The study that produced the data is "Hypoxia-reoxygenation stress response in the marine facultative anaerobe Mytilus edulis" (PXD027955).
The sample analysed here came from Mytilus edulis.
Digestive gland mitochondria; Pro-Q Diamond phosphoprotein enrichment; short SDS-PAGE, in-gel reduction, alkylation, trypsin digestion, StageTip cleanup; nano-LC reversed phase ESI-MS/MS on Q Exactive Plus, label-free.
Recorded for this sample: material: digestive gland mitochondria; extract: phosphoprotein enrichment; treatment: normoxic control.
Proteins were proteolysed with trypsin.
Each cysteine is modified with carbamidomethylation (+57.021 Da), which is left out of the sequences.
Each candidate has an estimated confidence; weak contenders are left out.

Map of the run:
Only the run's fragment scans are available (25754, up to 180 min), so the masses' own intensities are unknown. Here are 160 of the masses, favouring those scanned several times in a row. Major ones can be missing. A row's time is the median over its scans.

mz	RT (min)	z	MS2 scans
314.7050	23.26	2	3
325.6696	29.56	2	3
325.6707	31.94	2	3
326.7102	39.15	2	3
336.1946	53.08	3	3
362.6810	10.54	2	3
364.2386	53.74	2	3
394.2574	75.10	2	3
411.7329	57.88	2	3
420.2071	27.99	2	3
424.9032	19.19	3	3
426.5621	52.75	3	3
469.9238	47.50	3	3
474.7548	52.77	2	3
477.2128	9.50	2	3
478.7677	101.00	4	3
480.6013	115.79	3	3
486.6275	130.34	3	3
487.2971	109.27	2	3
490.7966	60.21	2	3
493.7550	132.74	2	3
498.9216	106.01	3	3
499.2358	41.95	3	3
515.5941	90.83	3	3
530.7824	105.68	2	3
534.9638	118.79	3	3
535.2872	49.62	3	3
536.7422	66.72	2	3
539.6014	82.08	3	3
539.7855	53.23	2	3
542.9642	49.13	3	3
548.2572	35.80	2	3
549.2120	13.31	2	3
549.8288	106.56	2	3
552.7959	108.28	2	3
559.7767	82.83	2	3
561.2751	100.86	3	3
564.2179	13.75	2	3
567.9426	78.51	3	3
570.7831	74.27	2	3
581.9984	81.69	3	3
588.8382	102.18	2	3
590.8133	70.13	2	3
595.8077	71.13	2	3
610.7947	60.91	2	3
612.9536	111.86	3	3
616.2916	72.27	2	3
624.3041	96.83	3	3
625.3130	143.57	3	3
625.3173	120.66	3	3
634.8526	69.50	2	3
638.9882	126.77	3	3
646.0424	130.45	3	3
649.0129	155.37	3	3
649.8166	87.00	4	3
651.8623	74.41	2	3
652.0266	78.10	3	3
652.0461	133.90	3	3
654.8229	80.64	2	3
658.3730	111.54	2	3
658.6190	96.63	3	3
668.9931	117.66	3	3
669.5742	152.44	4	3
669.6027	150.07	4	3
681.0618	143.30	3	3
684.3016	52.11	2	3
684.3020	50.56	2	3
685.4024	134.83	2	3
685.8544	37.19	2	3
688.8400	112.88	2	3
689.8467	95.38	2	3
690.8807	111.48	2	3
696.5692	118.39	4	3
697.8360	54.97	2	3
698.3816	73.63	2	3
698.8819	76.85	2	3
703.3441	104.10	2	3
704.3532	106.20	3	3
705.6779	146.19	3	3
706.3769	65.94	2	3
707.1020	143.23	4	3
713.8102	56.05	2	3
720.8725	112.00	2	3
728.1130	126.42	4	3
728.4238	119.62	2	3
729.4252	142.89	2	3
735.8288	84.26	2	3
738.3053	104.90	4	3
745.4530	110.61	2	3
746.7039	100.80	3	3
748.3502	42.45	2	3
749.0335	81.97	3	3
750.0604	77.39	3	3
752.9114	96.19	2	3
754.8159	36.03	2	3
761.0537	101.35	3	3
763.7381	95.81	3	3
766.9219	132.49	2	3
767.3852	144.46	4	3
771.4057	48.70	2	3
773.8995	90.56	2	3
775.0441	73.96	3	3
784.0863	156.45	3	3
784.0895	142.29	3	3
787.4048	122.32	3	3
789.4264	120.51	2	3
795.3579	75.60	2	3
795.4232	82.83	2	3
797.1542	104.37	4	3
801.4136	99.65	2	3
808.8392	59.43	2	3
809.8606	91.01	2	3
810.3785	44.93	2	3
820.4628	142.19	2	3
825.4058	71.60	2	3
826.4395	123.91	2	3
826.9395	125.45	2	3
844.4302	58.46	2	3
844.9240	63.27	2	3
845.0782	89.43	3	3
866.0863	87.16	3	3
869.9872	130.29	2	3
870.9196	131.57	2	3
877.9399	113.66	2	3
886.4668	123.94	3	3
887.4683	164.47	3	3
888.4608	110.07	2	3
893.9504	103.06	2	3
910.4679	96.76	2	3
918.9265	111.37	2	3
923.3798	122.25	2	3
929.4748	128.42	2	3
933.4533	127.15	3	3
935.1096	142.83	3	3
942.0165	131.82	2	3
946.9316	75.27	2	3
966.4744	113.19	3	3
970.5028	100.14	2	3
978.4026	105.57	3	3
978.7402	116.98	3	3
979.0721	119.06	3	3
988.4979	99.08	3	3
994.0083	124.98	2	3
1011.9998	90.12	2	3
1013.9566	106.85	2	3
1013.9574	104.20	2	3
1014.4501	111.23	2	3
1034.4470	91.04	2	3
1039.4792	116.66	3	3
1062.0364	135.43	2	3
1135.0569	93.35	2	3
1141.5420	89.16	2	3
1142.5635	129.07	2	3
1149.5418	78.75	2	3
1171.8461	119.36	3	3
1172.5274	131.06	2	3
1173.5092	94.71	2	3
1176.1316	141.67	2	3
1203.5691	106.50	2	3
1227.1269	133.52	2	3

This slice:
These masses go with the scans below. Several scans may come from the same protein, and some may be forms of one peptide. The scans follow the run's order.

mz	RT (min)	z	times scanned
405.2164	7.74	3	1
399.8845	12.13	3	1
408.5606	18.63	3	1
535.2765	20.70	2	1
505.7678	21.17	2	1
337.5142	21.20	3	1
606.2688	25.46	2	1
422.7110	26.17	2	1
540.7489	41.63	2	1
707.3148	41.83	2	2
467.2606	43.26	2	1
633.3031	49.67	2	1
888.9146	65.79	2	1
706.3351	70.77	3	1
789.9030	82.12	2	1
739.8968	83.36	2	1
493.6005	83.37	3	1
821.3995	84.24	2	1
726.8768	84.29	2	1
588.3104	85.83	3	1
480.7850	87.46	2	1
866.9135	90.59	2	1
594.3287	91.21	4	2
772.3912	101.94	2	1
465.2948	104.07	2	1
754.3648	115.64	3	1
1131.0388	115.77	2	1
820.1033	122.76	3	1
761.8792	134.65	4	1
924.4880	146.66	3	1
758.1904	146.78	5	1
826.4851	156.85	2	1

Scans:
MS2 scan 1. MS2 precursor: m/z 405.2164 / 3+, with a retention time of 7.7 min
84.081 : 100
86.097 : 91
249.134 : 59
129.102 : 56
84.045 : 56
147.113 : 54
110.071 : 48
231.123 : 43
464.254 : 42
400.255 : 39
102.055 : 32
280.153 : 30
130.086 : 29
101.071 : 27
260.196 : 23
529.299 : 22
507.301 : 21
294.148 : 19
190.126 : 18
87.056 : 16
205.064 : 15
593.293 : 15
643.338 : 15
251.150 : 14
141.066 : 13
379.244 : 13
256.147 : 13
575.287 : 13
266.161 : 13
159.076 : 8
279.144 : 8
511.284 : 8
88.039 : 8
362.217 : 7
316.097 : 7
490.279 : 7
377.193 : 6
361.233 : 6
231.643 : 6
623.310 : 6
Peptide matches:
#1 KHLQNEGM(+15.99)IK, probability 99%
From: Protein-serine/threonine kinase (MEDL_63061, A0A8S3V0Z1)
Fragment annotation: 84.081 = immonium K-NH3, 86.097 = immonium L/I, 249.134 = b2-NH3, 129.102 = y1-H2O, 84.045 = immonium E-H2O, 147.113 = y1, 110.071 = immonium H, 464.254 = y4, 400.255 = y4-CH4SO, 102.055 = immonium E, 130.086 = y1-NH3, 101.071 = immonium Q, 260.196 = y2, 529.299 = y5-CH4SO, 507.301 = b4, 190.126 = b3^2, 87.056 = immonium N, 205.064 = internal-GM(+15.99), 593.293 = y5, 643.338 = y6-CH4SO, 251.150 = internal-HL, 379.244 = b3, 575.287 = y5-H2O, 266.161 = b2, 362.217 = b3-NH3, 490.279 = b4-NH3, 361.233 = b3-H2O

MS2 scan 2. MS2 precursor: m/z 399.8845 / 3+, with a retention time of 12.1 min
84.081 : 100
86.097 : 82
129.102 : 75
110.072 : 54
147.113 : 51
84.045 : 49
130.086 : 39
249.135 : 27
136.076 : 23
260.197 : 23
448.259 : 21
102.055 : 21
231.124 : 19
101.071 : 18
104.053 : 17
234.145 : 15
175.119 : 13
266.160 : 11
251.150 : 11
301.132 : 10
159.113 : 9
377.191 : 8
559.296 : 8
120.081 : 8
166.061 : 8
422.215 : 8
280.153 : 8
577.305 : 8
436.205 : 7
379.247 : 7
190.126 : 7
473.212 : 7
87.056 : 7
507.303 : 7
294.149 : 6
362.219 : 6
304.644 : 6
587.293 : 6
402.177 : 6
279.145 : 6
Relative to scan 1, this peptide measures about 16.00 Da lighter. Shared peaks include scan 1's b2, b3, b3^2, b4, y1 and y2. Shifted by that mass: scan 1's y4 to 448.259, y5 to 577.305.
Peptide matches:
#1 KHLQNEGMIK, probability 99%
From: Protein-serine/threonine kinase (MEDL_63061, A0A8S3V0Z1)
Fragment annotation: 84.081 = immonium K-NH3, 86.097 = immonium L/I, 129.102 = y1-H2O, 110.072 = immonium H, 147.113 = y1, 84.045 = immonium E-H2O, 130.086 = y1-NH3, 249.135 = b2-NH3, 260.197 = y2, 448.259 = y4, 102.055 = immonium E, 101.071 = immonium Q, 104.053 = immonium M, 266.160 = b2, 251.150 = internal-HL, 559.296 = y5-H2O, 577.305 = y5, 379.247 = b3, 190.126 = b3^2, 87.056 = immonium N, 507.303 = b4, 362.219 = b3-NH3

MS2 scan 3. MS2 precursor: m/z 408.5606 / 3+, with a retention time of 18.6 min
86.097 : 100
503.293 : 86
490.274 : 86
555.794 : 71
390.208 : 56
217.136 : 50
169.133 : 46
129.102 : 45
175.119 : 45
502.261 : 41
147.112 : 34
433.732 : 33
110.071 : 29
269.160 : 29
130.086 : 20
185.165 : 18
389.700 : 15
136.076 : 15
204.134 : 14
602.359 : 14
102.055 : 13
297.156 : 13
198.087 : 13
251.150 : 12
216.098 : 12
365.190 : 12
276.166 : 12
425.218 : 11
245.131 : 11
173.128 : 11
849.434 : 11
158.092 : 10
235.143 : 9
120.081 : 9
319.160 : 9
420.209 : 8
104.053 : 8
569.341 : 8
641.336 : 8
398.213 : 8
Peptide matches:
#1 IMIAHRPTER, probability 99%
From: phosphoenolpyruvate carboxykinase (GTP) (MEDL_62370, A0A8S3UYT5)
Fragment annotation: 86.097 = immonium L/I, 490.274 = y8^2, 555.794 = y9^2, 217.136 = a2, 175.119 = y1, 502.261 = y4, 433.732 = y7^2, 110.071 = immonium H, 389.700 = y6-NH3^2, 102.055 = immonium E, 425.218 = y7-NH3^2, 245.131 = b2, 849.434 = y7-NH3, 158.092 = y1-NH3, 104.053 = immonium M, 641.336 = y5-NH3, 398.213 = y6^2
Probable second peptide in the scan: GGTVIGSAR/2 at m/z 409.23, with 216.098 = b3, 390.208 = y4, 503.293 = y5, 602.359 = y6

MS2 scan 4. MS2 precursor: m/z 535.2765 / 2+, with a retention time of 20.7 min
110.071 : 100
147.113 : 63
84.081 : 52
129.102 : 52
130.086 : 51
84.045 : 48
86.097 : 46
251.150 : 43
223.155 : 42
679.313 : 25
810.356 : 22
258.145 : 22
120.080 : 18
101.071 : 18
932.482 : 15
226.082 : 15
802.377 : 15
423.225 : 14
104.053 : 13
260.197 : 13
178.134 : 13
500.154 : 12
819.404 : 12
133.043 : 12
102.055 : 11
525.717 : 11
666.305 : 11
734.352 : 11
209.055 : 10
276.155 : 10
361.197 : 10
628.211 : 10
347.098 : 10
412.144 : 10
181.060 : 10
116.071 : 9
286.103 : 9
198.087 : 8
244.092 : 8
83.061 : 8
Relative to scan 2, the neutral mass is about 128.09 Da lighter. Recurring here: that scan's y1 and y2. Moved by the same mass: that scan's b3 to 251.150 (b2 here).
Peptide matches:
#1 HLQNEGMIK, probability 99%
From: Protein-serine/threonine kinase (MEDL_63061, A0A8S3V0Z1)
Fragment annotation: 110.071 = immonium H, 147.113 = y1, 84.081 = immonium K-NH3, 129.102 = y1-H2O, 130.086 = y1-NH3, 84.045 = immonium E-H2O, 86.097 = immonium L/I, 251.150 = b2, 223.155 = a2, 679.313 = b6, 810.356 = b7, 101.071 = immonium Q, 932.482 = y8, 226.082 = internal-NE-H2O, 802.377 = y7-NH3, 104.053 = immonium M, 260.197 = y2, 819.404 = y7, 102.055 = immonium E, 361.197 = b3-H2O, 244.092 = internal-NE

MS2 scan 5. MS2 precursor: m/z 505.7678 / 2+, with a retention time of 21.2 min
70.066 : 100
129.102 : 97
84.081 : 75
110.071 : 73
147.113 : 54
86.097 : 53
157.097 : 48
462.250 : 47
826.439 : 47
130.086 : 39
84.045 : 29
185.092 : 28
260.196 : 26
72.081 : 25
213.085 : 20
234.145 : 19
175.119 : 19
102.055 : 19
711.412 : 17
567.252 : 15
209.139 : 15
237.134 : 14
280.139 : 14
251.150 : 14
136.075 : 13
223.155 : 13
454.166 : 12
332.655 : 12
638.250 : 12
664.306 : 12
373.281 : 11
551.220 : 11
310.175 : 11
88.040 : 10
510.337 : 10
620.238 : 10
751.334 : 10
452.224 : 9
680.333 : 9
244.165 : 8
Peptide matches:
#1 SPDNSHLLK, probability 99%
From: Protein-serine/threonine kinase (MEDL_63061, A0A8S3V0Z1)
Fragment annotation: 70.066 = immonium P, 129.102 = y1-H2O, 84.081 = immonium K-NH3, 110.071 = immonium H, 147.113 = y1, 86.097 = immonium L/I, 157.097 = a2, 462.250 = y8^2, 826.439 = y7, 130.086 = y1-NH3, 185.092 = b2, 260.196 = y2, 213.085 = internal-PD, 711.412 = y6, 251.150 = internal-HL, 223.155 = internal-HL-CO, 454.166 = internal-DNSH, 638.250 = b6, 664.306 = internal-PDNSHL, 373.281 = y3, 551.220 = internal-PDNSH, 88.040 = immonium D, 510.337 = y4, 620.238 = b6-H2O, 751.334 = b7, 452.224 = internal-NSHL

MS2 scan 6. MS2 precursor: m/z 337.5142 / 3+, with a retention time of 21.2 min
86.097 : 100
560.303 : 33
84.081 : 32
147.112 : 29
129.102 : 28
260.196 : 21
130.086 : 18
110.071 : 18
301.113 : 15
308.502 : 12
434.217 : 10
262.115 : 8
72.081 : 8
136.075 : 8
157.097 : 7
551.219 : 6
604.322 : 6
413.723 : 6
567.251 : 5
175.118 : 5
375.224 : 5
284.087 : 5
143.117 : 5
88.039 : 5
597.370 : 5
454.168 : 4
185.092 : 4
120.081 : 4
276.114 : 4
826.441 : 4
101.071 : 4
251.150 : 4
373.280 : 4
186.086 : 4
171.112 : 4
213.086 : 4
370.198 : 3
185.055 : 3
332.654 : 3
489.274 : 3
Same neutral mass as scan 5, in a different charge state and at about the same time. Shared peaks include scan 5's b2, y1, y2, y3 and y7.
Peptide matches:
#1 SPDNSHLLK, probability 99%
From: Protein-serine/threonine kinase (MEDL_63061, A0A8S3V0Z1)
Fragment annotation: 86.097 = immonium L/I, 84.081 = immonium K-NH3, 147.112 = y1, 129.102 = y1-H2O, 260.196 = y2, 130.086 = y1-NH3, 110.071 = immonium H, 308.502 = y8^3, 157.097 = a2, 551.219 = internal-PDNSH, 413.723 = y7^2, 88.039 = immonium D, 597.370 = y5, 454.168 = internal-DNSH, 185.092 = b2, 826.441 = y7, 251.150 = internal-HL, 373.280 = y3, 213.086 = internal-PD

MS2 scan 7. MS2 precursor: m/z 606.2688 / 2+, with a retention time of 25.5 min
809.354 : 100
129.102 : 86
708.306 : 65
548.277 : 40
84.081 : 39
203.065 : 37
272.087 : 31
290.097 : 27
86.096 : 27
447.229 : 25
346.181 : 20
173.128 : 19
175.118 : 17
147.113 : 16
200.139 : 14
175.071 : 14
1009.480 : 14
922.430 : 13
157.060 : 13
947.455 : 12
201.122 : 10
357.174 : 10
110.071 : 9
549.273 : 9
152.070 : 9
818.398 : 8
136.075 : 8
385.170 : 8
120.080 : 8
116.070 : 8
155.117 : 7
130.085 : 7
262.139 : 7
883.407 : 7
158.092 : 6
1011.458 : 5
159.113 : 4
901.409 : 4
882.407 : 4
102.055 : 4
Peptide matches:
#1 SDSLTCTTGGGR, probability 99%
From: Immunoglobulin subtype domain-containing protein (MEDL_15729, A0A8S3QXD6)
Fragment annotation: 809.354 = y8, 708.306 = y7, 548.277 = y6, 203.065 = b2, 272.087 = b3-H2O, 290.097 = b3, 86.096 = immonium L/I, 447.229 = y5, 346.181 = y4, 173.128 = internal-SL-CO, 175.118 = y1, 175.071 = a2, 922.430 = y9, 201.122 = internal-SL, 385.170 = b4-H2O, 158.092 = y1-NH3

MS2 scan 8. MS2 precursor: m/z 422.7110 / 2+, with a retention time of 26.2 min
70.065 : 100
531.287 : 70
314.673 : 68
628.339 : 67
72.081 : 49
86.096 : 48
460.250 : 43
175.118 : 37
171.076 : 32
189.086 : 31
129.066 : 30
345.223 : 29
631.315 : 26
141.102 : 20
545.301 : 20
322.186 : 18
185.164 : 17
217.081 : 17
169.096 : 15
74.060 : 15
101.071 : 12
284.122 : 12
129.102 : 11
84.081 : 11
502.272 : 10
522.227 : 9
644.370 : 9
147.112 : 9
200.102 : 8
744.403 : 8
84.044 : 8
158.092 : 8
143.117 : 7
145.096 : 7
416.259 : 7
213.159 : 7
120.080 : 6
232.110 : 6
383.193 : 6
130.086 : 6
Peptide matches:
#1 TDPADVAR, probability 99%
From: phosphoenolpyruvate carboxykinase (GTP) (MEDL_62370, A0A8S3UYT5)
Fragment annotation: 70.065 = immonium P, 531.287 = y5, 314.673 = y6^2, 628.339 = y6, 72.081 = immonium V, 460.250 = y4, 175.118 = y1, 189.086 = a2, 345.223 = y3, 141.102 = internal-PA-CO, 217.081 = b2, 169.096 = internal-PA, 74.060 = a1, 284.122 = internal-DPA, 158.092 = y1-NH3, 383.193 = internal-PADV

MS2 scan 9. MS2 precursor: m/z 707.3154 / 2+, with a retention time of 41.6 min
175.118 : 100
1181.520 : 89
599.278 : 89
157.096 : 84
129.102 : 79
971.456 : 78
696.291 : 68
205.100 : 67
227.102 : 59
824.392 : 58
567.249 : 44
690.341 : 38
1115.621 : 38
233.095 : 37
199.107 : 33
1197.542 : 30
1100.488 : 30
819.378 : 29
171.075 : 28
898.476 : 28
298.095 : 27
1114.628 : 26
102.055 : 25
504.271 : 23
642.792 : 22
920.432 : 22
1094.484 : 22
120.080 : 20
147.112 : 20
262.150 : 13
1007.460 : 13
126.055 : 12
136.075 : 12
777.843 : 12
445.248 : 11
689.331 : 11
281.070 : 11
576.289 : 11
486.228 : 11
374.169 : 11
Peptide matches:
#1 TMSSSTEGELESR, probability 99%
From: Golgin subfamily A member 5 (MEDL_7159, A0A8S3Q686)
Fragment annotation: 175.118 = y1, 1181.520 = y11, 205.100 = a2, 690.341 = y6, 233.095 = b2, 819.378 = y7, 102.055 = immonium E, 504.271 = y4, 920.432 = y8, 1094.484 = y10, 262.150 = y2, 1007.460 = y9, 374.169 = y3-NH3
Probable second peptide in the scan: ESPEFKENYDR/2 at m/z 707.31, with 567.249 = y4, 696.291 = y5, 824.392 = y6, 971.456 = y7, 1197.542 = y9

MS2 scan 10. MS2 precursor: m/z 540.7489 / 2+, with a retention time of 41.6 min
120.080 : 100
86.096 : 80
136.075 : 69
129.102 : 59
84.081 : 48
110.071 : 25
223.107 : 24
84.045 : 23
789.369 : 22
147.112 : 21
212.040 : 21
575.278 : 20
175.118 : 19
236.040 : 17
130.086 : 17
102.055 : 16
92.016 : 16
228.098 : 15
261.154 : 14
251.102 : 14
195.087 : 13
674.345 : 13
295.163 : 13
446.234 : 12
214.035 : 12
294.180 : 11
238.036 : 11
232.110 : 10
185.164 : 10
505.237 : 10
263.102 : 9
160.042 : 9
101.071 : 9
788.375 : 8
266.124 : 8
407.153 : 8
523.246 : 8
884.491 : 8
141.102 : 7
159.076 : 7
Peptide matches:
#1 SGFDVEGQNK, probability 99%
From: Kinesin-like KIF1-type domain-containing protein (MEDL_16480, A0A8S3R3X3)
Fragment annotation: 120.080 = immonium F, 129.102 = y1-H2O, 84.081 = immonium K-NH3, 84.045 = immonium E-H2O, 789.369 = y7, 147.112 = y1, 575.278 = y5, 130.086 = y1-NH3, 102.055 = immonium E, 261.154 = y2, 674.345 = y6, 446.234 = y4, 101.071 = immonium Q, 407.153 = b4

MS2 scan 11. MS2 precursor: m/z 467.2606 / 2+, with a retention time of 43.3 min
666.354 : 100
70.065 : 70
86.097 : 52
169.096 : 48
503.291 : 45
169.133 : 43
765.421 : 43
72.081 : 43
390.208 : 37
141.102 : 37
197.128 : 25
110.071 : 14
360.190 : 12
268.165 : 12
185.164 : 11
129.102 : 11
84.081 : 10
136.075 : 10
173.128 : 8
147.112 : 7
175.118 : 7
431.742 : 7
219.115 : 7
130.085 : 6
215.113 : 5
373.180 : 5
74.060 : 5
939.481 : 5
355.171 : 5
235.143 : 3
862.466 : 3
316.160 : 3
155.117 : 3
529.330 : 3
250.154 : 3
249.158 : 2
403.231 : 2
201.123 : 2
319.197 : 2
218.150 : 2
Peptide matches:
#1 APVYADLGK, probability 90%
From: COL10A (MEDL_47323, A0A8S3TXX3)
Fragment annotation: 666.354 = y6, 70.065 = immonium P, 86.097 = immonium L/I, 169.096 = b2, 503.291 = y5, 169.133 = internal-PV-CO, 765.421 = y7, 72.081 = immonium V, 141.102 = a2, 197.128 = internal-PV, 268.165 = b3, 129.102 = y1-H2O, 84.081 = immonium K-NH3, 136.075 = immonium Y, 147.112 = y1, 431.742 = y8^2, 130.085 = y1-NH3, 862.466 = y8, 250.154 = b3-H2O

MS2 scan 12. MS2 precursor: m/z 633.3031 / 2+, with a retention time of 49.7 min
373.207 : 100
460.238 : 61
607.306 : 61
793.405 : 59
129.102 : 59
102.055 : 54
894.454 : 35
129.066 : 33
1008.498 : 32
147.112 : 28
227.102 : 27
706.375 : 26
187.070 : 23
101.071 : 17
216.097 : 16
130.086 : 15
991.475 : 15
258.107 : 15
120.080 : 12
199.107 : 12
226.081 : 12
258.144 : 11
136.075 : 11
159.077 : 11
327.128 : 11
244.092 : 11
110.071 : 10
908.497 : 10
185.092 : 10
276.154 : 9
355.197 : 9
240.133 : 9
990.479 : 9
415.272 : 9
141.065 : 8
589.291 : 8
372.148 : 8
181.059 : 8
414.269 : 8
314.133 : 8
Peptide matches:
#1 AGENTSVFSPEK, probability 99%
From: phosphoenolpyruvate carboxykinase (GTP) (MEDL_62370, A0A8S3UYT5)
Fragment annotation: 373.207 = y3, 460.238 = y4, 607.306 = y5, 793.405 = y7, 129.102 = y1-H2O, 102.055 = immonium E, 894.454 = y8, 129.066 = b2, 1008.498 = y9, 147.112 = y1, 227.102 = internal-PE, 706.375 = y6, 187.070 = internal-GE, 101.071 = a2, 216.097 = internal-NT, 130.086 = y1-NH3, 991.475 = y9-NH3, 258.107 = b3, 120.080 = immonium F, 199.107 = internal-PE-CO, 226.081 = internal-EN-H2O, 258.144 = y2-H2O, 159.077 = internal-GE-CO, 244.092 = internal-EN, 185.092 = internal-SP, 276.154 = y2, 355.197 = y3-H2O, 990.479 = y9-H2O, 589.291 = y5-H2O, 372.148 = b4, 314.133 = internal-SPE

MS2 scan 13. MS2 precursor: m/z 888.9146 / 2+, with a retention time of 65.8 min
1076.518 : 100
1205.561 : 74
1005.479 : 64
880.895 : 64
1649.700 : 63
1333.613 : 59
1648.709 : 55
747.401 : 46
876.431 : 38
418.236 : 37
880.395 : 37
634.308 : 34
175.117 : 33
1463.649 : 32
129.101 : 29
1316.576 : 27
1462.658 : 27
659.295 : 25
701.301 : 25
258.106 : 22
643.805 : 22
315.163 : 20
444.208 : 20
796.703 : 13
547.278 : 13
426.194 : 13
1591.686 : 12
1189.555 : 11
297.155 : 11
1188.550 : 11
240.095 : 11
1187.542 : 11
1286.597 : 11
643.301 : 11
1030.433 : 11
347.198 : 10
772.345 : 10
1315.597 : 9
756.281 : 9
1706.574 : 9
Peptide matches:
#1 KGEEQEAEELSEAATR, probability 99%
From: Bicarbonate transporter-like transmembrane domain-containing protein (MEDL_56138, A0A8S3UN20)
Fragment annotation: 1076.518 = y10, 1205.561 = y11, 1005.479 = y9, 880.895 = precursor-NH3^2 iso1, 1649.700 = y15 iso1, 1333.613 = y12, 1648.709 = y15, 747.401 = y7, 876.431 = y8, 418.236 = y4, 880.395 = precursor-NH3^2, 634.308 = y6, 175.117 = y1, 1316.576 = y12-NH3, 1462.658 = y13, 701.301 = b6, 258.106 = internal-EQ, 315.163 = b3, 444.208 = b4, 547.278 = y5, 426.194 = b4-H2O, 1591.686 = y14, 1189.555 = y11-NH3 iso1, 297.155 = b3-H2O, 1188.550 = y11-NH3, 240.095 = internal-EQ-H2O, 1187.542 = y11-H2O, 1030.433 = b9, 347.198 = y3, 772.345 = b7, 1315.597 = y12-H2O

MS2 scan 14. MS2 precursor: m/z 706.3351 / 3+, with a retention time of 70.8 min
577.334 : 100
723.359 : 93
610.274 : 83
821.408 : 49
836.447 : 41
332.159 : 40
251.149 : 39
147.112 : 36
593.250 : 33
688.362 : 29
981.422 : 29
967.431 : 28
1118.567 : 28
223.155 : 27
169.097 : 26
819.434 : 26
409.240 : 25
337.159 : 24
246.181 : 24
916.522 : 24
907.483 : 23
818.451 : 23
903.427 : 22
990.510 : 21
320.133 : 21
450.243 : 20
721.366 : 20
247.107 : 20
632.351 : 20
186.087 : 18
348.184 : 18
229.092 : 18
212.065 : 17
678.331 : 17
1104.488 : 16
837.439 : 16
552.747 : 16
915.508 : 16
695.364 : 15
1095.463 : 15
Peptide matches:
#1 QAHLCILANNCDEPAYVK isolated at M+1, probability 90%
From: 40S ribosomal protein S12 (MEDL_8657, A0A8S3QDN3)
Fragment annotation: 577.334 = y5, 723.359 = b6, 610.274 = b5, 821.408 = y7, 836.447 = b7, 332.159 = internal-PAY, 251.149 = internal-HL, 147.112 = y1, 593.250 = b5-NH3, 688.362 = y6-H2O, 981.422 = y8, 223.155 = internal-HL-CO, 169.097 = internal-PA, 409.240 = y3, 337.159 = b3, 246.181 = y2, 907.483 = b8, 320.133 = b3-NH3, 450.243 = b4, 186.087 = internal-AN, 229.092 = internal-NN, 695.364 = a6, 1095.463 = y9

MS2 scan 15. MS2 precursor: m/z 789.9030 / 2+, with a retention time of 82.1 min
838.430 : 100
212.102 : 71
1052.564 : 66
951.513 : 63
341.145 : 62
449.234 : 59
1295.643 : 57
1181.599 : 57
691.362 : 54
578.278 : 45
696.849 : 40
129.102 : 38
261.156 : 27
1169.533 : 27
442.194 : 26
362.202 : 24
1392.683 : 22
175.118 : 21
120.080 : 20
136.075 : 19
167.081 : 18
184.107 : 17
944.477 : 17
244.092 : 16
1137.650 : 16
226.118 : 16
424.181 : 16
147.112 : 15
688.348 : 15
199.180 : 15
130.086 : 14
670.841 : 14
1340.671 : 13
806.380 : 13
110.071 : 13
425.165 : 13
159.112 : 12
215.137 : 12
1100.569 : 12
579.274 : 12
Peptide matches:
#1 VSPNETLFLESTNK, probability 99%
From: RRAGC_D (MEDL_632, A0A8S3PP47)
Fragment annotation: 838.430 = y7, 212.102 = internal-PN, 1052.564 = y9, 951.513 = y8, 341.145 = internal-PNE, 449.234 = y4, 1295.643 = y11, 1181.599 = y10, 691.362 = y6, 578.278 = y5, 696.849 = y12^2, 129.102 = y1-H2O, 261.156 = y2, 442.194 = internal-PNET, 362.202 = y3, 1392.683 = y12, 120.080 = immonium F, 184.107 = internal-PN-CO, 244.092 = internal-NE, 147.112 = y1, 688.348 = y12-NH3^2, 130.086 = y1-NH3, 159.112 = a2, 215.137 = internal-TL

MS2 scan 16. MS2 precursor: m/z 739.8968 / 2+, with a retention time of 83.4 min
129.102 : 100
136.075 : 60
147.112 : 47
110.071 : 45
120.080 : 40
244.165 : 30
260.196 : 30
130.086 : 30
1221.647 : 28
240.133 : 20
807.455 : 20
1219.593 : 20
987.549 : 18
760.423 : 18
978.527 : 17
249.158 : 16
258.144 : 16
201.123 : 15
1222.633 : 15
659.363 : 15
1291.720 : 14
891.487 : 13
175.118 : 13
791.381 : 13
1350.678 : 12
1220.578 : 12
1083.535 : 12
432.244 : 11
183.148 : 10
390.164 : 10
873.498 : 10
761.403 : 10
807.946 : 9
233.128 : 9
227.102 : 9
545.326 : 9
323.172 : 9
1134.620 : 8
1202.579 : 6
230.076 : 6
Peptide matches:
#1 KESFNLTNLGDLK, probability 99%
From: phosphoenolpyruvate carboxykinase (GTP) (MEDL_62370, A0A8S3UYT5)
Fragment annotation: 129.102 = y1-H2O, 147.112 = y1, 120.080 = immonium F, 260.196 = y2, 130.086 = y1-NH3, 1221.647 = y11, 240.133 = b2-H2O, 1219.593 = b11, 987.549 = y9, 760.423 = y7, 258.144 = b2, 659.363 = y6, 1350.678 = y12, 432.244 = y4, 873.498 = y8, 545.326 = y5, 1134.620 = y10, 1202.579 = b11-NH3

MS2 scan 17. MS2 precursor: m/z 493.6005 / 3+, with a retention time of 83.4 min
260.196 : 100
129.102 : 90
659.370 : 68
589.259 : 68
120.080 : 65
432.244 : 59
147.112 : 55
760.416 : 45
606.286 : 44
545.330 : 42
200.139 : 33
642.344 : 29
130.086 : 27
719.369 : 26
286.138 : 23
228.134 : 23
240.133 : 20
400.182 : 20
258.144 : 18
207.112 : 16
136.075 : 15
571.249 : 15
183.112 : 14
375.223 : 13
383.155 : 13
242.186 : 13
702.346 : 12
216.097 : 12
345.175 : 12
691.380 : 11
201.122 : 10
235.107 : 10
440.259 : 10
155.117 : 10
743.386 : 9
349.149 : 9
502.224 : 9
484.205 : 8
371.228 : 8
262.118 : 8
The same neutral mass as scan 16, in a different charge state and at about the same time. Recurring here: scan 16's b2, y1, y2, y4, y5, y6 and y7.
Peptide matches:
#1 KESFNLTNLGDLK, probability 99%
From: phosphoenolpyruvate carboxykinase (GTP) (MEDL_62370, A0A8S3UYT5)
Fragment annotation: 260.196 = y2, 129.102 = y1-H2O, 659.370 = y6, 589.259 = b5-NH3, 120.080 = immonium F, 432.244 = y4, 147.112 = y1, 760.416 = y7, 606.286 = b5, 545.330 = y5, 200.139 = internal-NL-CO, 642.344 = y6-NH3, 130.086 = y1-NH3, 719.369 = b6, 286.138 = internal-LGD, 228.134 = internal-NL, 240.133 = b2-H2O, 400.182 = internal-NLGD, 258.144 = b2, 207.112 = internal-SF-CO, 375.223 = y3, 242.186 = y2-H2O, 702.346 = b6-NH3, 216.097 = internal-TN, 345.175 = b3, 691.380 = a6, 235.107 = internal-SF, 743.386 = y7-NH3, 349.149 = internal-SFN, 262.118 = internal-FN

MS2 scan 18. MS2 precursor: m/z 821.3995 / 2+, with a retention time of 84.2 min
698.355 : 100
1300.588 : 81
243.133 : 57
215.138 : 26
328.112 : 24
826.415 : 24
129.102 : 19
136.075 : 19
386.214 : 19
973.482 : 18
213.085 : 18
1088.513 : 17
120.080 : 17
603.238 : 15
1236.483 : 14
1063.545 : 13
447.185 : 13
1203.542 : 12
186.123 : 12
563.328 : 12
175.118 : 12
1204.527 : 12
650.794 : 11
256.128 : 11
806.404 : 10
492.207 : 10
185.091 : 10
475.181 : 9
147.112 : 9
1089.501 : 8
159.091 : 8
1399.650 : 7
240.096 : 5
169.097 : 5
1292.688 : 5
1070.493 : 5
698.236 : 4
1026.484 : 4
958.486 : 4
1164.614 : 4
Peptide matches:
#1 LEVPDDFQPTNPNR, probability 99%
From: Bicarbonate transporter-like transmembrane domain-containing protein (MEDL_56138, A0A8S3UN20)
Fragment annotation: 698.355 = y6, 1300.588 = y11, 243.133 = b2, 215.138 = a2, 328.112 = internal-PDD, 826.415 = y7, 386.214 = y3, 973.482 = y8, 213.085 = internal-PD, 1088.513 = y9, 120.080 = immonium F, 603.238 = internal-PDDFQ, 1203.542 = y10, 175.118 = y1, 650.794 = y11^2, 185.091 = internal-PD-CO, 475.181 = internal-PDDF, 1399.650 = y12, 1070.493 = y9-H2O

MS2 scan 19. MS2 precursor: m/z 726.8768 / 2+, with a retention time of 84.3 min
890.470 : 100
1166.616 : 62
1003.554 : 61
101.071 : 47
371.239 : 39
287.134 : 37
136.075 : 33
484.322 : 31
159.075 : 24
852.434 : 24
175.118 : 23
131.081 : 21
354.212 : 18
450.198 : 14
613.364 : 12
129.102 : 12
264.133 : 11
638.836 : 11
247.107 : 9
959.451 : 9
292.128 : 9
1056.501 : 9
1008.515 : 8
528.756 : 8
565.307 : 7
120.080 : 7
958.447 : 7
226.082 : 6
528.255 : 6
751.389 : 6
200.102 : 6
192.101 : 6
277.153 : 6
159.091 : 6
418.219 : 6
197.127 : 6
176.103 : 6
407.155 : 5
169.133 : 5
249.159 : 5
Peptide matches:
#1 SAQYLYNELPVR, probability 99%
From: Protein-serine/threonine kinase (MEDL_63061, A0A8S3V0Z1)
Fragment annotation: 890.470 = y7, 1166.616 = y9, 1003.554 = y8, 101.071 = immonium Q, 371.239 = y3, 287.134 = b3, 136.075 = immonium Y, 484.322 = y4, 159.075 = b2, 175.118 = y1, 131.081 = a2, 354.212 = y3-NH3, 450.198 = b4, 613.364 = y5, 264.133 = internal-QY-CO, 638.836 = y10-H2O^2, 292.128 = internal-QY, 200.102 = internal-AQ, 277.153 = internal-YL, 197.127 = internal-PV, 407.155 = internal-YNE, 169.133 = internal-PV-CO, 249.159 = internal-YL-CO

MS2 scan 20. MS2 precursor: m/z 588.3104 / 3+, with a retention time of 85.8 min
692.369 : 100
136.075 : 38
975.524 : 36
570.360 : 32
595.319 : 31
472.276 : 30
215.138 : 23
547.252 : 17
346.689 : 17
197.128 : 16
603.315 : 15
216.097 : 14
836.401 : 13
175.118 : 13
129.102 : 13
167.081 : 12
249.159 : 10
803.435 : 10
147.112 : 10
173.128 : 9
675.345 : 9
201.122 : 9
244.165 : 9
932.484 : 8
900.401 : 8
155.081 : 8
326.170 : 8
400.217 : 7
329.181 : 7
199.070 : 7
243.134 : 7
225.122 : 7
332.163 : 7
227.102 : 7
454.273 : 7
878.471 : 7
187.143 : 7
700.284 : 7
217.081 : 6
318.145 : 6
Peptide matches:
#1 TNLAM(+15.99)LQPSVPGYTVR, probability 99%
From: phosphoenolpyruvate carboxykinase (GTP) (MEDL_62370, A0A8S3UYT5)
Fragment annotation: 692.369 = y6, 136.075 = immonium Y, 975.524 = y9, 595.319 = y5, 547.252 = b5, 346.689 = y6^2, 197.128 = internal-VP, 216.097 = b2, 175.118 = y1, 173.128 = internal-TV-CO, 675.345 = y6-NH3, 201.122 = internal-TV, 155.081 = internal-PG, 400.217 = b4, 329.181 = b3, 199.070 = b2-NH3, 332.163 = internal-LAM(+15.99), 878.471 = y8, 318.145 = internal-PGY

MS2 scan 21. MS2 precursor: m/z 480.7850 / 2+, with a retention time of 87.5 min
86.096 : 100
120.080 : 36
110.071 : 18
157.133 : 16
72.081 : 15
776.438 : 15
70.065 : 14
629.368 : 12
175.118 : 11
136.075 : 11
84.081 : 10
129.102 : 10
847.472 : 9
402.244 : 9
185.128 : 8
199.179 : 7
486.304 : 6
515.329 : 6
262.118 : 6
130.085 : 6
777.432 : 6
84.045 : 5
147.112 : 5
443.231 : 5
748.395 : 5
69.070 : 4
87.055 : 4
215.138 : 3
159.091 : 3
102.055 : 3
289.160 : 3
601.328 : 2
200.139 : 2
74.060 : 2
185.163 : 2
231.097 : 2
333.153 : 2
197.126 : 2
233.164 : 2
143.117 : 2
Peptide matches:
#1 IAFNILNR, probability 99%
From: Cilia- and flagella-associated protein 70 (MEDL_69154, A0A8S3VRE2)
Fragment annotation: 86.096 = immonium L/I, 120.080 = immonium F, 157.133 = a2, 776.438 = y6, 629.368 = y5, 175.118 = y1, 847.472 = y7, 402.244 = y3, 185.128 = b2, 515.329 = y4, 262.118 = internal-FN, 87.055 = immonium N, 289.160 = y2, 333.153 = internal-AFN

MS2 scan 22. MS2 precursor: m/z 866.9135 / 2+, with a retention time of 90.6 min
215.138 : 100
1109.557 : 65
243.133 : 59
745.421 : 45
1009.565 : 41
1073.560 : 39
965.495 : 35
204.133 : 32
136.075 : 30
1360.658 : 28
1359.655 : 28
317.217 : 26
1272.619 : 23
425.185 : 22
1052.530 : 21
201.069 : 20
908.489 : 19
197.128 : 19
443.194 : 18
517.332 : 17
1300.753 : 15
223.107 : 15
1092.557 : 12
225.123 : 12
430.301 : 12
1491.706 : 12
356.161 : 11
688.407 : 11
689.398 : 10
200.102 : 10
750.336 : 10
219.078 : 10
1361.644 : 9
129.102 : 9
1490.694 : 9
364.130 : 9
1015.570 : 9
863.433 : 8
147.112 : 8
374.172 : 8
Peptide matches:
#1 EIMSYGSGYGGNSLLGK, probability 99%
From: phosphoenolpyruvate carboxykinase (GTP) (MEDL_62370, A0A8S3UYT5)
Fragment annotation: 215.138 = a2, 1109.557 = y12, 243.133 = b2, 745.421 = y8, 965.495 = y10, 204.133 = y2, 136.075 = immonium Y, 1360.658 = y14 iso1, 1359.655 = y14, 317.217 = y3, 1272.619 = y13, 1052.530 = y11, 201.069 = internal-MS-H2O, 908.489 = y9, 443.194 = b4-H2O, 517.332 = y5, 225.123 = b2-H2O, 430.301 = y4, 1491.706 = y15 iso1, 356.161 = b3-H2O, 219.078 = internal-MS, 129.102 = y1-H2O, 1490.694 = y15, 147.112 = y1, 374.172 = b3

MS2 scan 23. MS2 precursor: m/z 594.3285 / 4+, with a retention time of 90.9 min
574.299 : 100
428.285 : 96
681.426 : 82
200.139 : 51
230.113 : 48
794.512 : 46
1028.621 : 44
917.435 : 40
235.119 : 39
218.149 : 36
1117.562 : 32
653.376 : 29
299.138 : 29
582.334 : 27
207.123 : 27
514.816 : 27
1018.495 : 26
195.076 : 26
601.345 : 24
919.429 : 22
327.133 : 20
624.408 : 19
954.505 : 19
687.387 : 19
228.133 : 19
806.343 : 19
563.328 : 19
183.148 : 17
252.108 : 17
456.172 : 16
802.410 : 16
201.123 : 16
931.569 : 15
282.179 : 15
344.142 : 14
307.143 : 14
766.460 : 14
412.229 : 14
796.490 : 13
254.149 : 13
Peptide matches:
#1 TQYYEVHNIVVPHIGPVPIAK, probability 90%
From: phosphoenolpyruvate carboxykinase (GTP) (MEDL_62370, A0A8S3UYT5)
Fragment annotation: 428.285 = y4, 681.426 = y7, 200.139 = y2-H2O, 230.113 = b2, 794.512 = y8, 1028.621 = y10, 218.149 = y2, 514.816 = y10^2, 601.345 = internal-PHIGPV, 624.408 = y6, 456.172 = internal-YYE, 201.123 = y2-NH3, 931.569 = y9, 282.179 = internal-PIA, 254.149 = internal-GPV
Probable second peptide in the scan: GTLDDIPGLCK/2 at m/z 594.80, with 307.143 = y2, 574.299 = y5, 687.387 = y6, 802.410 = y7, 917.435 = y8

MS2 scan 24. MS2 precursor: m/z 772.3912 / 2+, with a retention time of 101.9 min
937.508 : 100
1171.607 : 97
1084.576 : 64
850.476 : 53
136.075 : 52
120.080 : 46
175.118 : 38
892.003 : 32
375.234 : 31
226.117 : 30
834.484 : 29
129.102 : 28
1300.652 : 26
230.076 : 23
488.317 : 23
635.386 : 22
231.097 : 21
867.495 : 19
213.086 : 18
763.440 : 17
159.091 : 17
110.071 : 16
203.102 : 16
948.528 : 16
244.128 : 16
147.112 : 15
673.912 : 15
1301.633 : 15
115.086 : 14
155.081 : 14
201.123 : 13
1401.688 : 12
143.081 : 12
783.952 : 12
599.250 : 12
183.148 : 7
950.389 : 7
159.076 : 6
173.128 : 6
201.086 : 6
Peptide matches:
#1 AATESFSSQFLSLR, probability 99%
From: Immunoglobulin subtype domain-containing protein (MEDL_15729, A0A8S3QXD6)
Fragment annotation: 937.508 = y8, 1171.607 = y10, 1084.576 = y9, 850.476 = y7, 120.080 = immonium F, 175.118 = y1, 375.234 = y3, 226.117 = b3-H2O, 1300.652 = y11, 488.317 = y4, 635.386 = y5, 231.097 = internal-TE, 213.086 = internal-TE-H2O, 763.440 = y6, 203.102 = internal-TE-CO, 244.128 = b3, 115.086 = a2, 201.123 = internal-LS, 1401.688 = y12, 143.081 = b2, 173.128 = internal-LS-CO

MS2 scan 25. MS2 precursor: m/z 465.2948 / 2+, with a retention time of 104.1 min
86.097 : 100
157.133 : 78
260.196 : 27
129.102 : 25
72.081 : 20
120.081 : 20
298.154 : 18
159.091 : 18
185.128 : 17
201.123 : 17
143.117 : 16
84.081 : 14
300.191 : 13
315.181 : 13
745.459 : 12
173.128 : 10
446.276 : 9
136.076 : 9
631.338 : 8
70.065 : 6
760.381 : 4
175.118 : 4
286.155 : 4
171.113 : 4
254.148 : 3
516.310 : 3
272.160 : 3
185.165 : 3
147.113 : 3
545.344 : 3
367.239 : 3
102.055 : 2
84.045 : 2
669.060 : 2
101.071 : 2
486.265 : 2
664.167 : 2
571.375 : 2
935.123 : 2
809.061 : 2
Peptide matches:
#1 AISLVWKL, probability 70%
#2 ALSIVWKL, probability 25%
Leucine and isoleucine cannot be told apart here.
From: Succinate dehydrogenase [ubiquinone] cytochrome b small subunit (MEDL_55971, A0A8S3UMG8)
Fragment annotation under the best match: 86.097 = immonium L/I, 157.133 = a2, 260.196 = y2, 72.081 = immonium V, 159.091 = immonium W, 185.128 = b2, 201.123 = internal-IS, 84.081 = immonium K-NH3, 300.191 = internal-SLV, 315.181 = internal-WK, 745.459 = y6, 173.128 = internal-IS-CO, 446.276 = y3, 286.155 = internal-VW, 254.148 = b3-H2O, 272.160 = b3, 545.344 = y4

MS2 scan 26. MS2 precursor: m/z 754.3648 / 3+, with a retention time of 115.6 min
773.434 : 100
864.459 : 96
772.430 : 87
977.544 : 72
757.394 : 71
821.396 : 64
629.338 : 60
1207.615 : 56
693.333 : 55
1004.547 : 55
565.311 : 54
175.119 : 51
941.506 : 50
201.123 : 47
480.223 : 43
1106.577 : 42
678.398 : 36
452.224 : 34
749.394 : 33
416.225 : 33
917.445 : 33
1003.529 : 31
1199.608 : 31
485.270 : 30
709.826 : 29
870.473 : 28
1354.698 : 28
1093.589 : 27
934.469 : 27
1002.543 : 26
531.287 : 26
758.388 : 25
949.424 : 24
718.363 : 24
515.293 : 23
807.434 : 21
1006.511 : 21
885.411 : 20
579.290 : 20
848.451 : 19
Peptide matches:
#1 GVTNIGNNDIEEALQNVSM(+15.99)AR, probability 90%
From: DAGL (MEDL_4454, A0A8S3Q2L2)
Fragment annotation: 757.394 = y7-CH4SO, 821.396 = y7, 629.338 = y6-CH4SO, 693.333 = y6, 175.119 = y1, 480.223 = y4, 416.225 = y4-CH4SO, 917.445 = y8-NH3, 485.270 = b5, 870.473 = y8-CH4SO, 934.469 = y8, 515.293 = y5-CH4SO, 885.411 = b9, 579.290 = y5

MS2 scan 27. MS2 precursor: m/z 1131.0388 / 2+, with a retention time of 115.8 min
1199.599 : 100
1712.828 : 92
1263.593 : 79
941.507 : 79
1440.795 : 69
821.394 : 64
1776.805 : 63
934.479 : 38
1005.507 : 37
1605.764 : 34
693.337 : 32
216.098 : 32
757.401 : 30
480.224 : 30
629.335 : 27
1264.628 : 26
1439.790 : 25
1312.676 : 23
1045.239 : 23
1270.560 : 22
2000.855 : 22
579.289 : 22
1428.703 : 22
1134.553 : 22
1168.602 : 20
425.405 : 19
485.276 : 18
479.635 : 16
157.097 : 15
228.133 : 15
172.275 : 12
Same neutral mass as scan 26, at another charge and at about the same time. Shared peaks include that scan's b5, y4, y5, y6, y7 and y8.
Peptide matches:
#1 GVTNIGNNDIEEALQNVSM(+15.99)AR, probability 99%
From: DAGL (MEDL_4454, A0A8S3Q2L2)
Fragment annotation: 1199.599 = y11-CH4SO, 1712.828 = y16-CH4SO, 1263.593 = y11, 821.394 = y7, 1776.805 = y16, 934.479 = y8, 1005.507 = y9, 1605.764 = y14, 693.337 = y6, 216.098 = internal-TN, 480.224 = y4, 629.335 = y6-CH4SO, 1312.676 = y12-CH4SO, 579.289 = y5, 1134.553 = y10, 485.276 = b5, 157.097 = b2, 228.133 = internal-NI

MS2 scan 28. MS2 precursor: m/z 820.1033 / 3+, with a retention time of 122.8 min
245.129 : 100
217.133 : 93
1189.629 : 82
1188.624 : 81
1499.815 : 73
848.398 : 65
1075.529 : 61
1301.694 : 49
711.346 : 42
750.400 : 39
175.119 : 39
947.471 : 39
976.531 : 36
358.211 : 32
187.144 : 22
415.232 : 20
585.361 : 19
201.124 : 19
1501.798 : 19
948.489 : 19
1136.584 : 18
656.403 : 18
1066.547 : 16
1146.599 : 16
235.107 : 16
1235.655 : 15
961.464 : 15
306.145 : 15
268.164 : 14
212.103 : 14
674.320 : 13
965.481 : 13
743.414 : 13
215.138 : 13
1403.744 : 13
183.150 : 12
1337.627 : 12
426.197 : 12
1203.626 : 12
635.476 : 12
Peptide matches:
#1 GLPFIVGCNPTILQVHEMYIR isolated at M+1, probability 99%
From: Protein-serine/threonine kinase (MEDL_63061, A0A8S3V0Z1)
Fragment annotation: 245.129 = internal-PF, 217.133 = internal-PF-CO, 848.398 = y6, 1075.529 = y8, 1301.694 = y10, 711.346 = y5, 750.400 = y12^2, 175.119 = y1, 947.471 = y7, 358.211 = internal-LPF, 187.144 = internal-TI-CO, 415.232 = b4, 268.164 = b3, 212.103 = internal-NP, 965.481 = y16^2, 215.138 = internal-TI

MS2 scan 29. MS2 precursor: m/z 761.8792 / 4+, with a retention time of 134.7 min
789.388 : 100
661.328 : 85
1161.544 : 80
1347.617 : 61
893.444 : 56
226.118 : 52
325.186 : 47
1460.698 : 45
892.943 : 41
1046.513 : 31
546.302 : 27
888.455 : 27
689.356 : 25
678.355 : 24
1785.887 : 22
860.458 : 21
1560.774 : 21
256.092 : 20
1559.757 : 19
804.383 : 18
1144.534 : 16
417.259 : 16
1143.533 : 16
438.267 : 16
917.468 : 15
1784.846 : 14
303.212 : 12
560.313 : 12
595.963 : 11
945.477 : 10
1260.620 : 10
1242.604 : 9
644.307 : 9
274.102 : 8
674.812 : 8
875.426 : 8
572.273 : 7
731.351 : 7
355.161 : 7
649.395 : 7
Peptide matches:
#1 RFLEDQVGTDVPQVIWDELDEQEKR, probability 99%
From: phosphoenolpyruvate carboxykinase (GTP) (MEDL_62370, A0A8S3UYT5)
Fragment annotation: 789.388 = b6, 661.328 = b5, 1161.544 = b10, 1347.617 = y10, 893.444 = y14^2 iso1, 226.118 = internal-PQ, 325.186 = internal-VPQ, 1460.698 = y11, 892.943 = y14^2, 546.302 = b4, 888.455 = b7, 689.356 = y5, 860.458 = a7, 1560.774 = y12 iso1, 256.092 = internal-GTD-H2O, 1559.757 = y12, 804.383 = y6, 1144.534 = b10-NH3, 417.259 = b3, 1143.533 = b10-H2O, 438.267 = internal-PQVI, 917.468 = y7, 303.212 = y2, 560.313 = y4, 945.477 = b8, 1260.620 = b11, 1242.604 = b11-H2O, 644.307 = b5-NH3, 274.102 = internal-GTD, 572.273 = b10-H2O^2

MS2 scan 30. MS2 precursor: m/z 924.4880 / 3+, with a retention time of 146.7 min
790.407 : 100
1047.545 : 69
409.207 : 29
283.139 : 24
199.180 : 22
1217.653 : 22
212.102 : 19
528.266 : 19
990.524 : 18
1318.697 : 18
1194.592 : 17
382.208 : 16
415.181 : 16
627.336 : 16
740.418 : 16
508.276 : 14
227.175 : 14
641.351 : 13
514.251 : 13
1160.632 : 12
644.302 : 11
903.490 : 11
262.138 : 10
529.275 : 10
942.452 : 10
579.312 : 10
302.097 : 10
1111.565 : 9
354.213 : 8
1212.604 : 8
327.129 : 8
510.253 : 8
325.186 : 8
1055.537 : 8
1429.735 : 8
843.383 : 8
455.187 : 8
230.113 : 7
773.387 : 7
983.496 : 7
Peptide matches:
#1 LIADDLVQDGATIQTGIGSLPNAVFDK, probability 99%
From: Acetyl-CoA hydrolase/transferase N-terminal domain-containing protein (MEDL_43180, A0A8S3T9Y1)
Fragment annotation: 790.407 = y7, 1047.545 = y10, 409.207 = y3, 283.139 = internal-PNA, 199.180 = a2, 1217.653 = y12, 212.102 = internal-PN, 528.266 = b5, 990.524 = y9, 1318.697 = y13, 1194.592 = b12-H2O, 382.208 = internal-PNAV, 415.181 = internal-IADD, 740.418 = b7, 508.276 = y4, 227.175 = b2, 641.351 = b6, 1160.632 = y11, 644.302 = internal-PNAVFD, 903.490 = y8, 262.138 = y2, 529.275 = internal-PNAVF, 579.312 = y5, 302.097 = internal-ADD, 1111.565 = b11, 1212.604 = b12, 510.253 = b5-H2O, 325.186 = internal-LPN, 1429.735 = y14-NH3, 230.113 = internal-QT, 773.387 = y7-NH3, 983.496 = b9

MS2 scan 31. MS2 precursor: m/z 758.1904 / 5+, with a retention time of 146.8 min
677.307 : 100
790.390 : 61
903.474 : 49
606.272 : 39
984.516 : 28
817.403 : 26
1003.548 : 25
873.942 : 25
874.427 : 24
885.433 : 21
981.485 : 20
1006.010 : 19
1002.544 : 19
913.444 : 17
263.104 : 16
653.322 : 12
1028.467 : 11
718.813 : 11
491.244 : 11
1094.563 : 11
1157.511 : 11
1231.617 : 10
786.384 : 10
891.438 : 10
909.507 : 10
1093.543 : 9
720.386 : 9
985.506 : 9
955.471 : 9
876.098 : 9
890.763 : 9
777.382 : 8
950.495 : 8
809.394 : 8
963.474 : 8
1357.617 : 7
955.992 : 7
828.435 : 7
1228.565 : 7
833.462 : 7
Peptide matches: unidentified

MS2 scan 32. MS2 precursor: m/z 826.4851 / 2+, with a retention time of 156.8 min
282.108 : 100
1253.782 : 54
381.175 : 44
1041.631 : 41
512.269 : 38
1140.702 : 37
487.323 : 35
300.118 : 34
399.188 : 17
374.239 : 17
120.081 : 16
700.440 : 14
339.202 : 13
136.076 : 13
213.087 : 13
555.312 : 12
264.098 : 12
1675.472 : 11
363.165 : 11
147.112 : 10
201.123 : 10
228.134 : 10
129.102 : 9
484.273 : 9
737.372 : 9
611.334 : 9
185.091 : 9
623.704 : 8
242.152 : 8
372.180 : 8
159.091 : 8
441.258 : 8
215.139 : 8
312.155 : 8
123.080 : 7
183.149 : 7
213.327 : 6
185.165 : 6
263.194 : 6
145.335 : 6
Peptide matches:
#1 DPSVIVDLLNVLNLK, probability 99%
From: Katanin p80 WD40 repeat-containing subunit B1 (KATNB1, A0A8S3SFX0)
Fragment annotation: 282.108 = b3-H2O, 1253.782 = y11, 381.175 = b4-H2O, 1041.631 = y9, 512.269 = b5, 1140.702 = y10, 487.323 = y4, 300.118 = b3, 399.188 = b4, 374.239 = y3, 700.440 = y6, 213.087 = b2, 147.112 = y1, 228.134 = internal-LN, 129.102 = y1-H2O, 484.273 = a5, 611.334 = b6, 185.091 = a2

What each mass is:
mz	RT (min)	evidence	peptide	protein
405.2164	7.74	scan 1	KHLQNEGM(+15.99)IK	Protein-serine/threonine kinase (A0A8S3V0Z1)
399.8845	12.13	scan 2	KHLQNEGMIK	Protein-serine/threonine kinase (A0A8S3V0Z1)
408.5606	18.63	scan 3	IMIAHRPTER	phosphoenolpyruvate carboxykinase (GTP) (A0A8S3UYT5)
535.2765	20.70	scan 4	HLQNEGMIK	Protein-serine/threonine kinase (A0A8S3V0Z1)
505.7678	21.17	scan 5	SPDNSHLLK	Protein-serine/threonine kinase (A0A8S3V0Z1)
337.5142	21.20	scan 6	SPDNSHLLK	Protein-serine/threonine kinase (A0A8S3V0Z1)
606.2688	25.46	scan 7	SDSLTCTTGGGR	Immunoglobulin subtype domain-containing protein (A0A8S3QXD6)
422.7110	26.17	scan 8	TDPADVAR	phosphoenolpyruvate carboxykinase (GTP) (A0A8S3UYT5)
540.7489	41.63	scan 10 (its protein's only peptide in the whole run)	SGFDVEGQNK	Kinesin-like KIF1-type domain-containing protein (A0A8S3R3X3) (rests on one peptide)
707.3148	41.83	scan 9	TMSSSTEGELESR	Golgin subfamily A member 5 (A0A8S3Q686)
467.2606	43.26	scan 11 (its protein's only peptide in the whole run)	APVYADLGK	COL10A (A0A8S3TXX3) (rests on one peptide)
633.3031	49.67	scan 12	AGENTSVFSPEK	phosphoenolpyruvate carboxykinase (GTP) (A0A8S3UYT5)
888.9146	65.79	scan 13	KGEEQEAEELSEAATR	Bicarbonate transporter-like transmembrane domain-containing protein (A0A8S3UN20)
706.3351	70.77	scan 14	QAHLCILANNCDEPAYVK isolated at M+1	40S ribosomal protein S12 (A0A8S3QDN3)
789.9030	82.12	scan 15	VSPNETLFLESTNK	RRAGC_D (A0A8S3PP47)
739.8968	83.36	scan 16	KESFNLTNLGDLK	phosphoenolpyruvate carboxykinase (GTP) (A0A8S3UYT5)
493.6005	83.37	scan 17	KESFNLTNLGDLK	phosphoenolpyruvate carboxykinase (GTP) (A0A8S3UYT5)
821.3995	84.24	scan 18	LEVPDDFQPTNPNR	Bicarbonate transporter-like transmembrane domain-containing protein (A0A8S3UN20)
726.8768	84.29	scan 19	SAQYLYNELPVR	Protein-serine/threonine kinase (A0A8S3V0Z1)
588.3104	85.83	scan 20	TNLAM(+15.99)LQPSVPGYTVR	phosphoenolpyruvate carboxykinase (GTP) (A0A8S3UYT5)
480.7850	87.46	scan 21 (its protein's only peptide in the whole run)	IAFNILNR	Cilia- and flagella-associated protein 70 (A0A8S3VRE2) (rests on one peptide)
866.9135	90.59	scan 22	EIMSYGSGYGGNSLLGK	phosphoenolpyruvate carboxykinase (GTP) (A0A8S3UYT5)
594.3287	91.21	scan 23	TQYYEVHNIVVPHIGPVPIAK	phosphoenolpyruvate carboxykinase (GTP) (A0A8S3UYT5)
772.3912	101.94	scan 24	AATESFSSQFLSLR	Immunoglobulin subtype domain-containing protein (A0A8S3QXD6)
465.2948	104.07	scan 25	AISLVWKL (I or L uncertain)	Succinate dehydrogenase [ubiquinone] cytochrome b small subunit (A0A8S3UMG8)
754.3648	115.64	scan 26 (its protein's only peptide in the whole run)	GVTNIGNNDIEEALQNVSM(+15.99)AR	DAGL (A0A8S3Q2L2) (rests on one peptide)
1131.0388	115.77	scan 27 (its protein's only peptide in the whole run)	GVTNIGNNDIEEALQNVSM(+15.99)AR	DAGL (A0A8S3Q2L2) (rests on one peptide)
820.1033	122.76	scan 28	GLPFIVGCNPTILQVHEMYIR isolated at M+1	Protein-serine/threonine kinase (A0A8S3V0Z1)
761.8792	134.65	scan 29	RFLEDQVGTDVPQVIWDELDEQEKR	phosphoenolpyruvate carboxykinase (GTP) (A0A8S3UYT5)
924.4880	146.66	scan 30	LIADDLVQDGATIQTGIGSLPNAVFDK	Acetyl-CoA hydrolase/transferase N-terminal domain-containing protein (A0A8S3T9Y1)
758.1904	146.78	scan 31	unassigned	-
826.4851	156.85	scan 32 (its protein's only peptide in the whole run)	DPSVIVDLLNVLNLK	KATNB1 (rests on one peptide)

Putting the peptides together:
- Scans 1, 2, 4, 5, 6, 19 and 28: 5 peptides of Protein-serine/threonine kinase (MEDL_63061, A0A8S3V0Z1). These scans cover residues 77-97, 107-127 and 174-183 of its 427 residues.
- Scans 3, 8, 12, 16, 17, 20, 22, 23 and 29: 8 peptides of phosphoenolpyruvate carboxykinase (GTP) (MEDL_62370, A0A8S3UYT5). These scans cover residues 6-38, 101-108, 239-265, 314-329, 584-596 and 617-641 of its 646 residues.
- Scans 7 and 24: 2 peptides of Immunoglobulin subtype domain-containing protein (MEDL_15729, A0A8S3QXD6). These scans cover residues 72-83 and 127-140 of its 272 residues.
- Scans 13 and 18: 2 peptides of Bicarbonate transporter-like transmembrane domain-containing protein (MEDL_56138, A0A8S3UN20). These scans cover residues 202-215 and 416-431 of its 493 residues.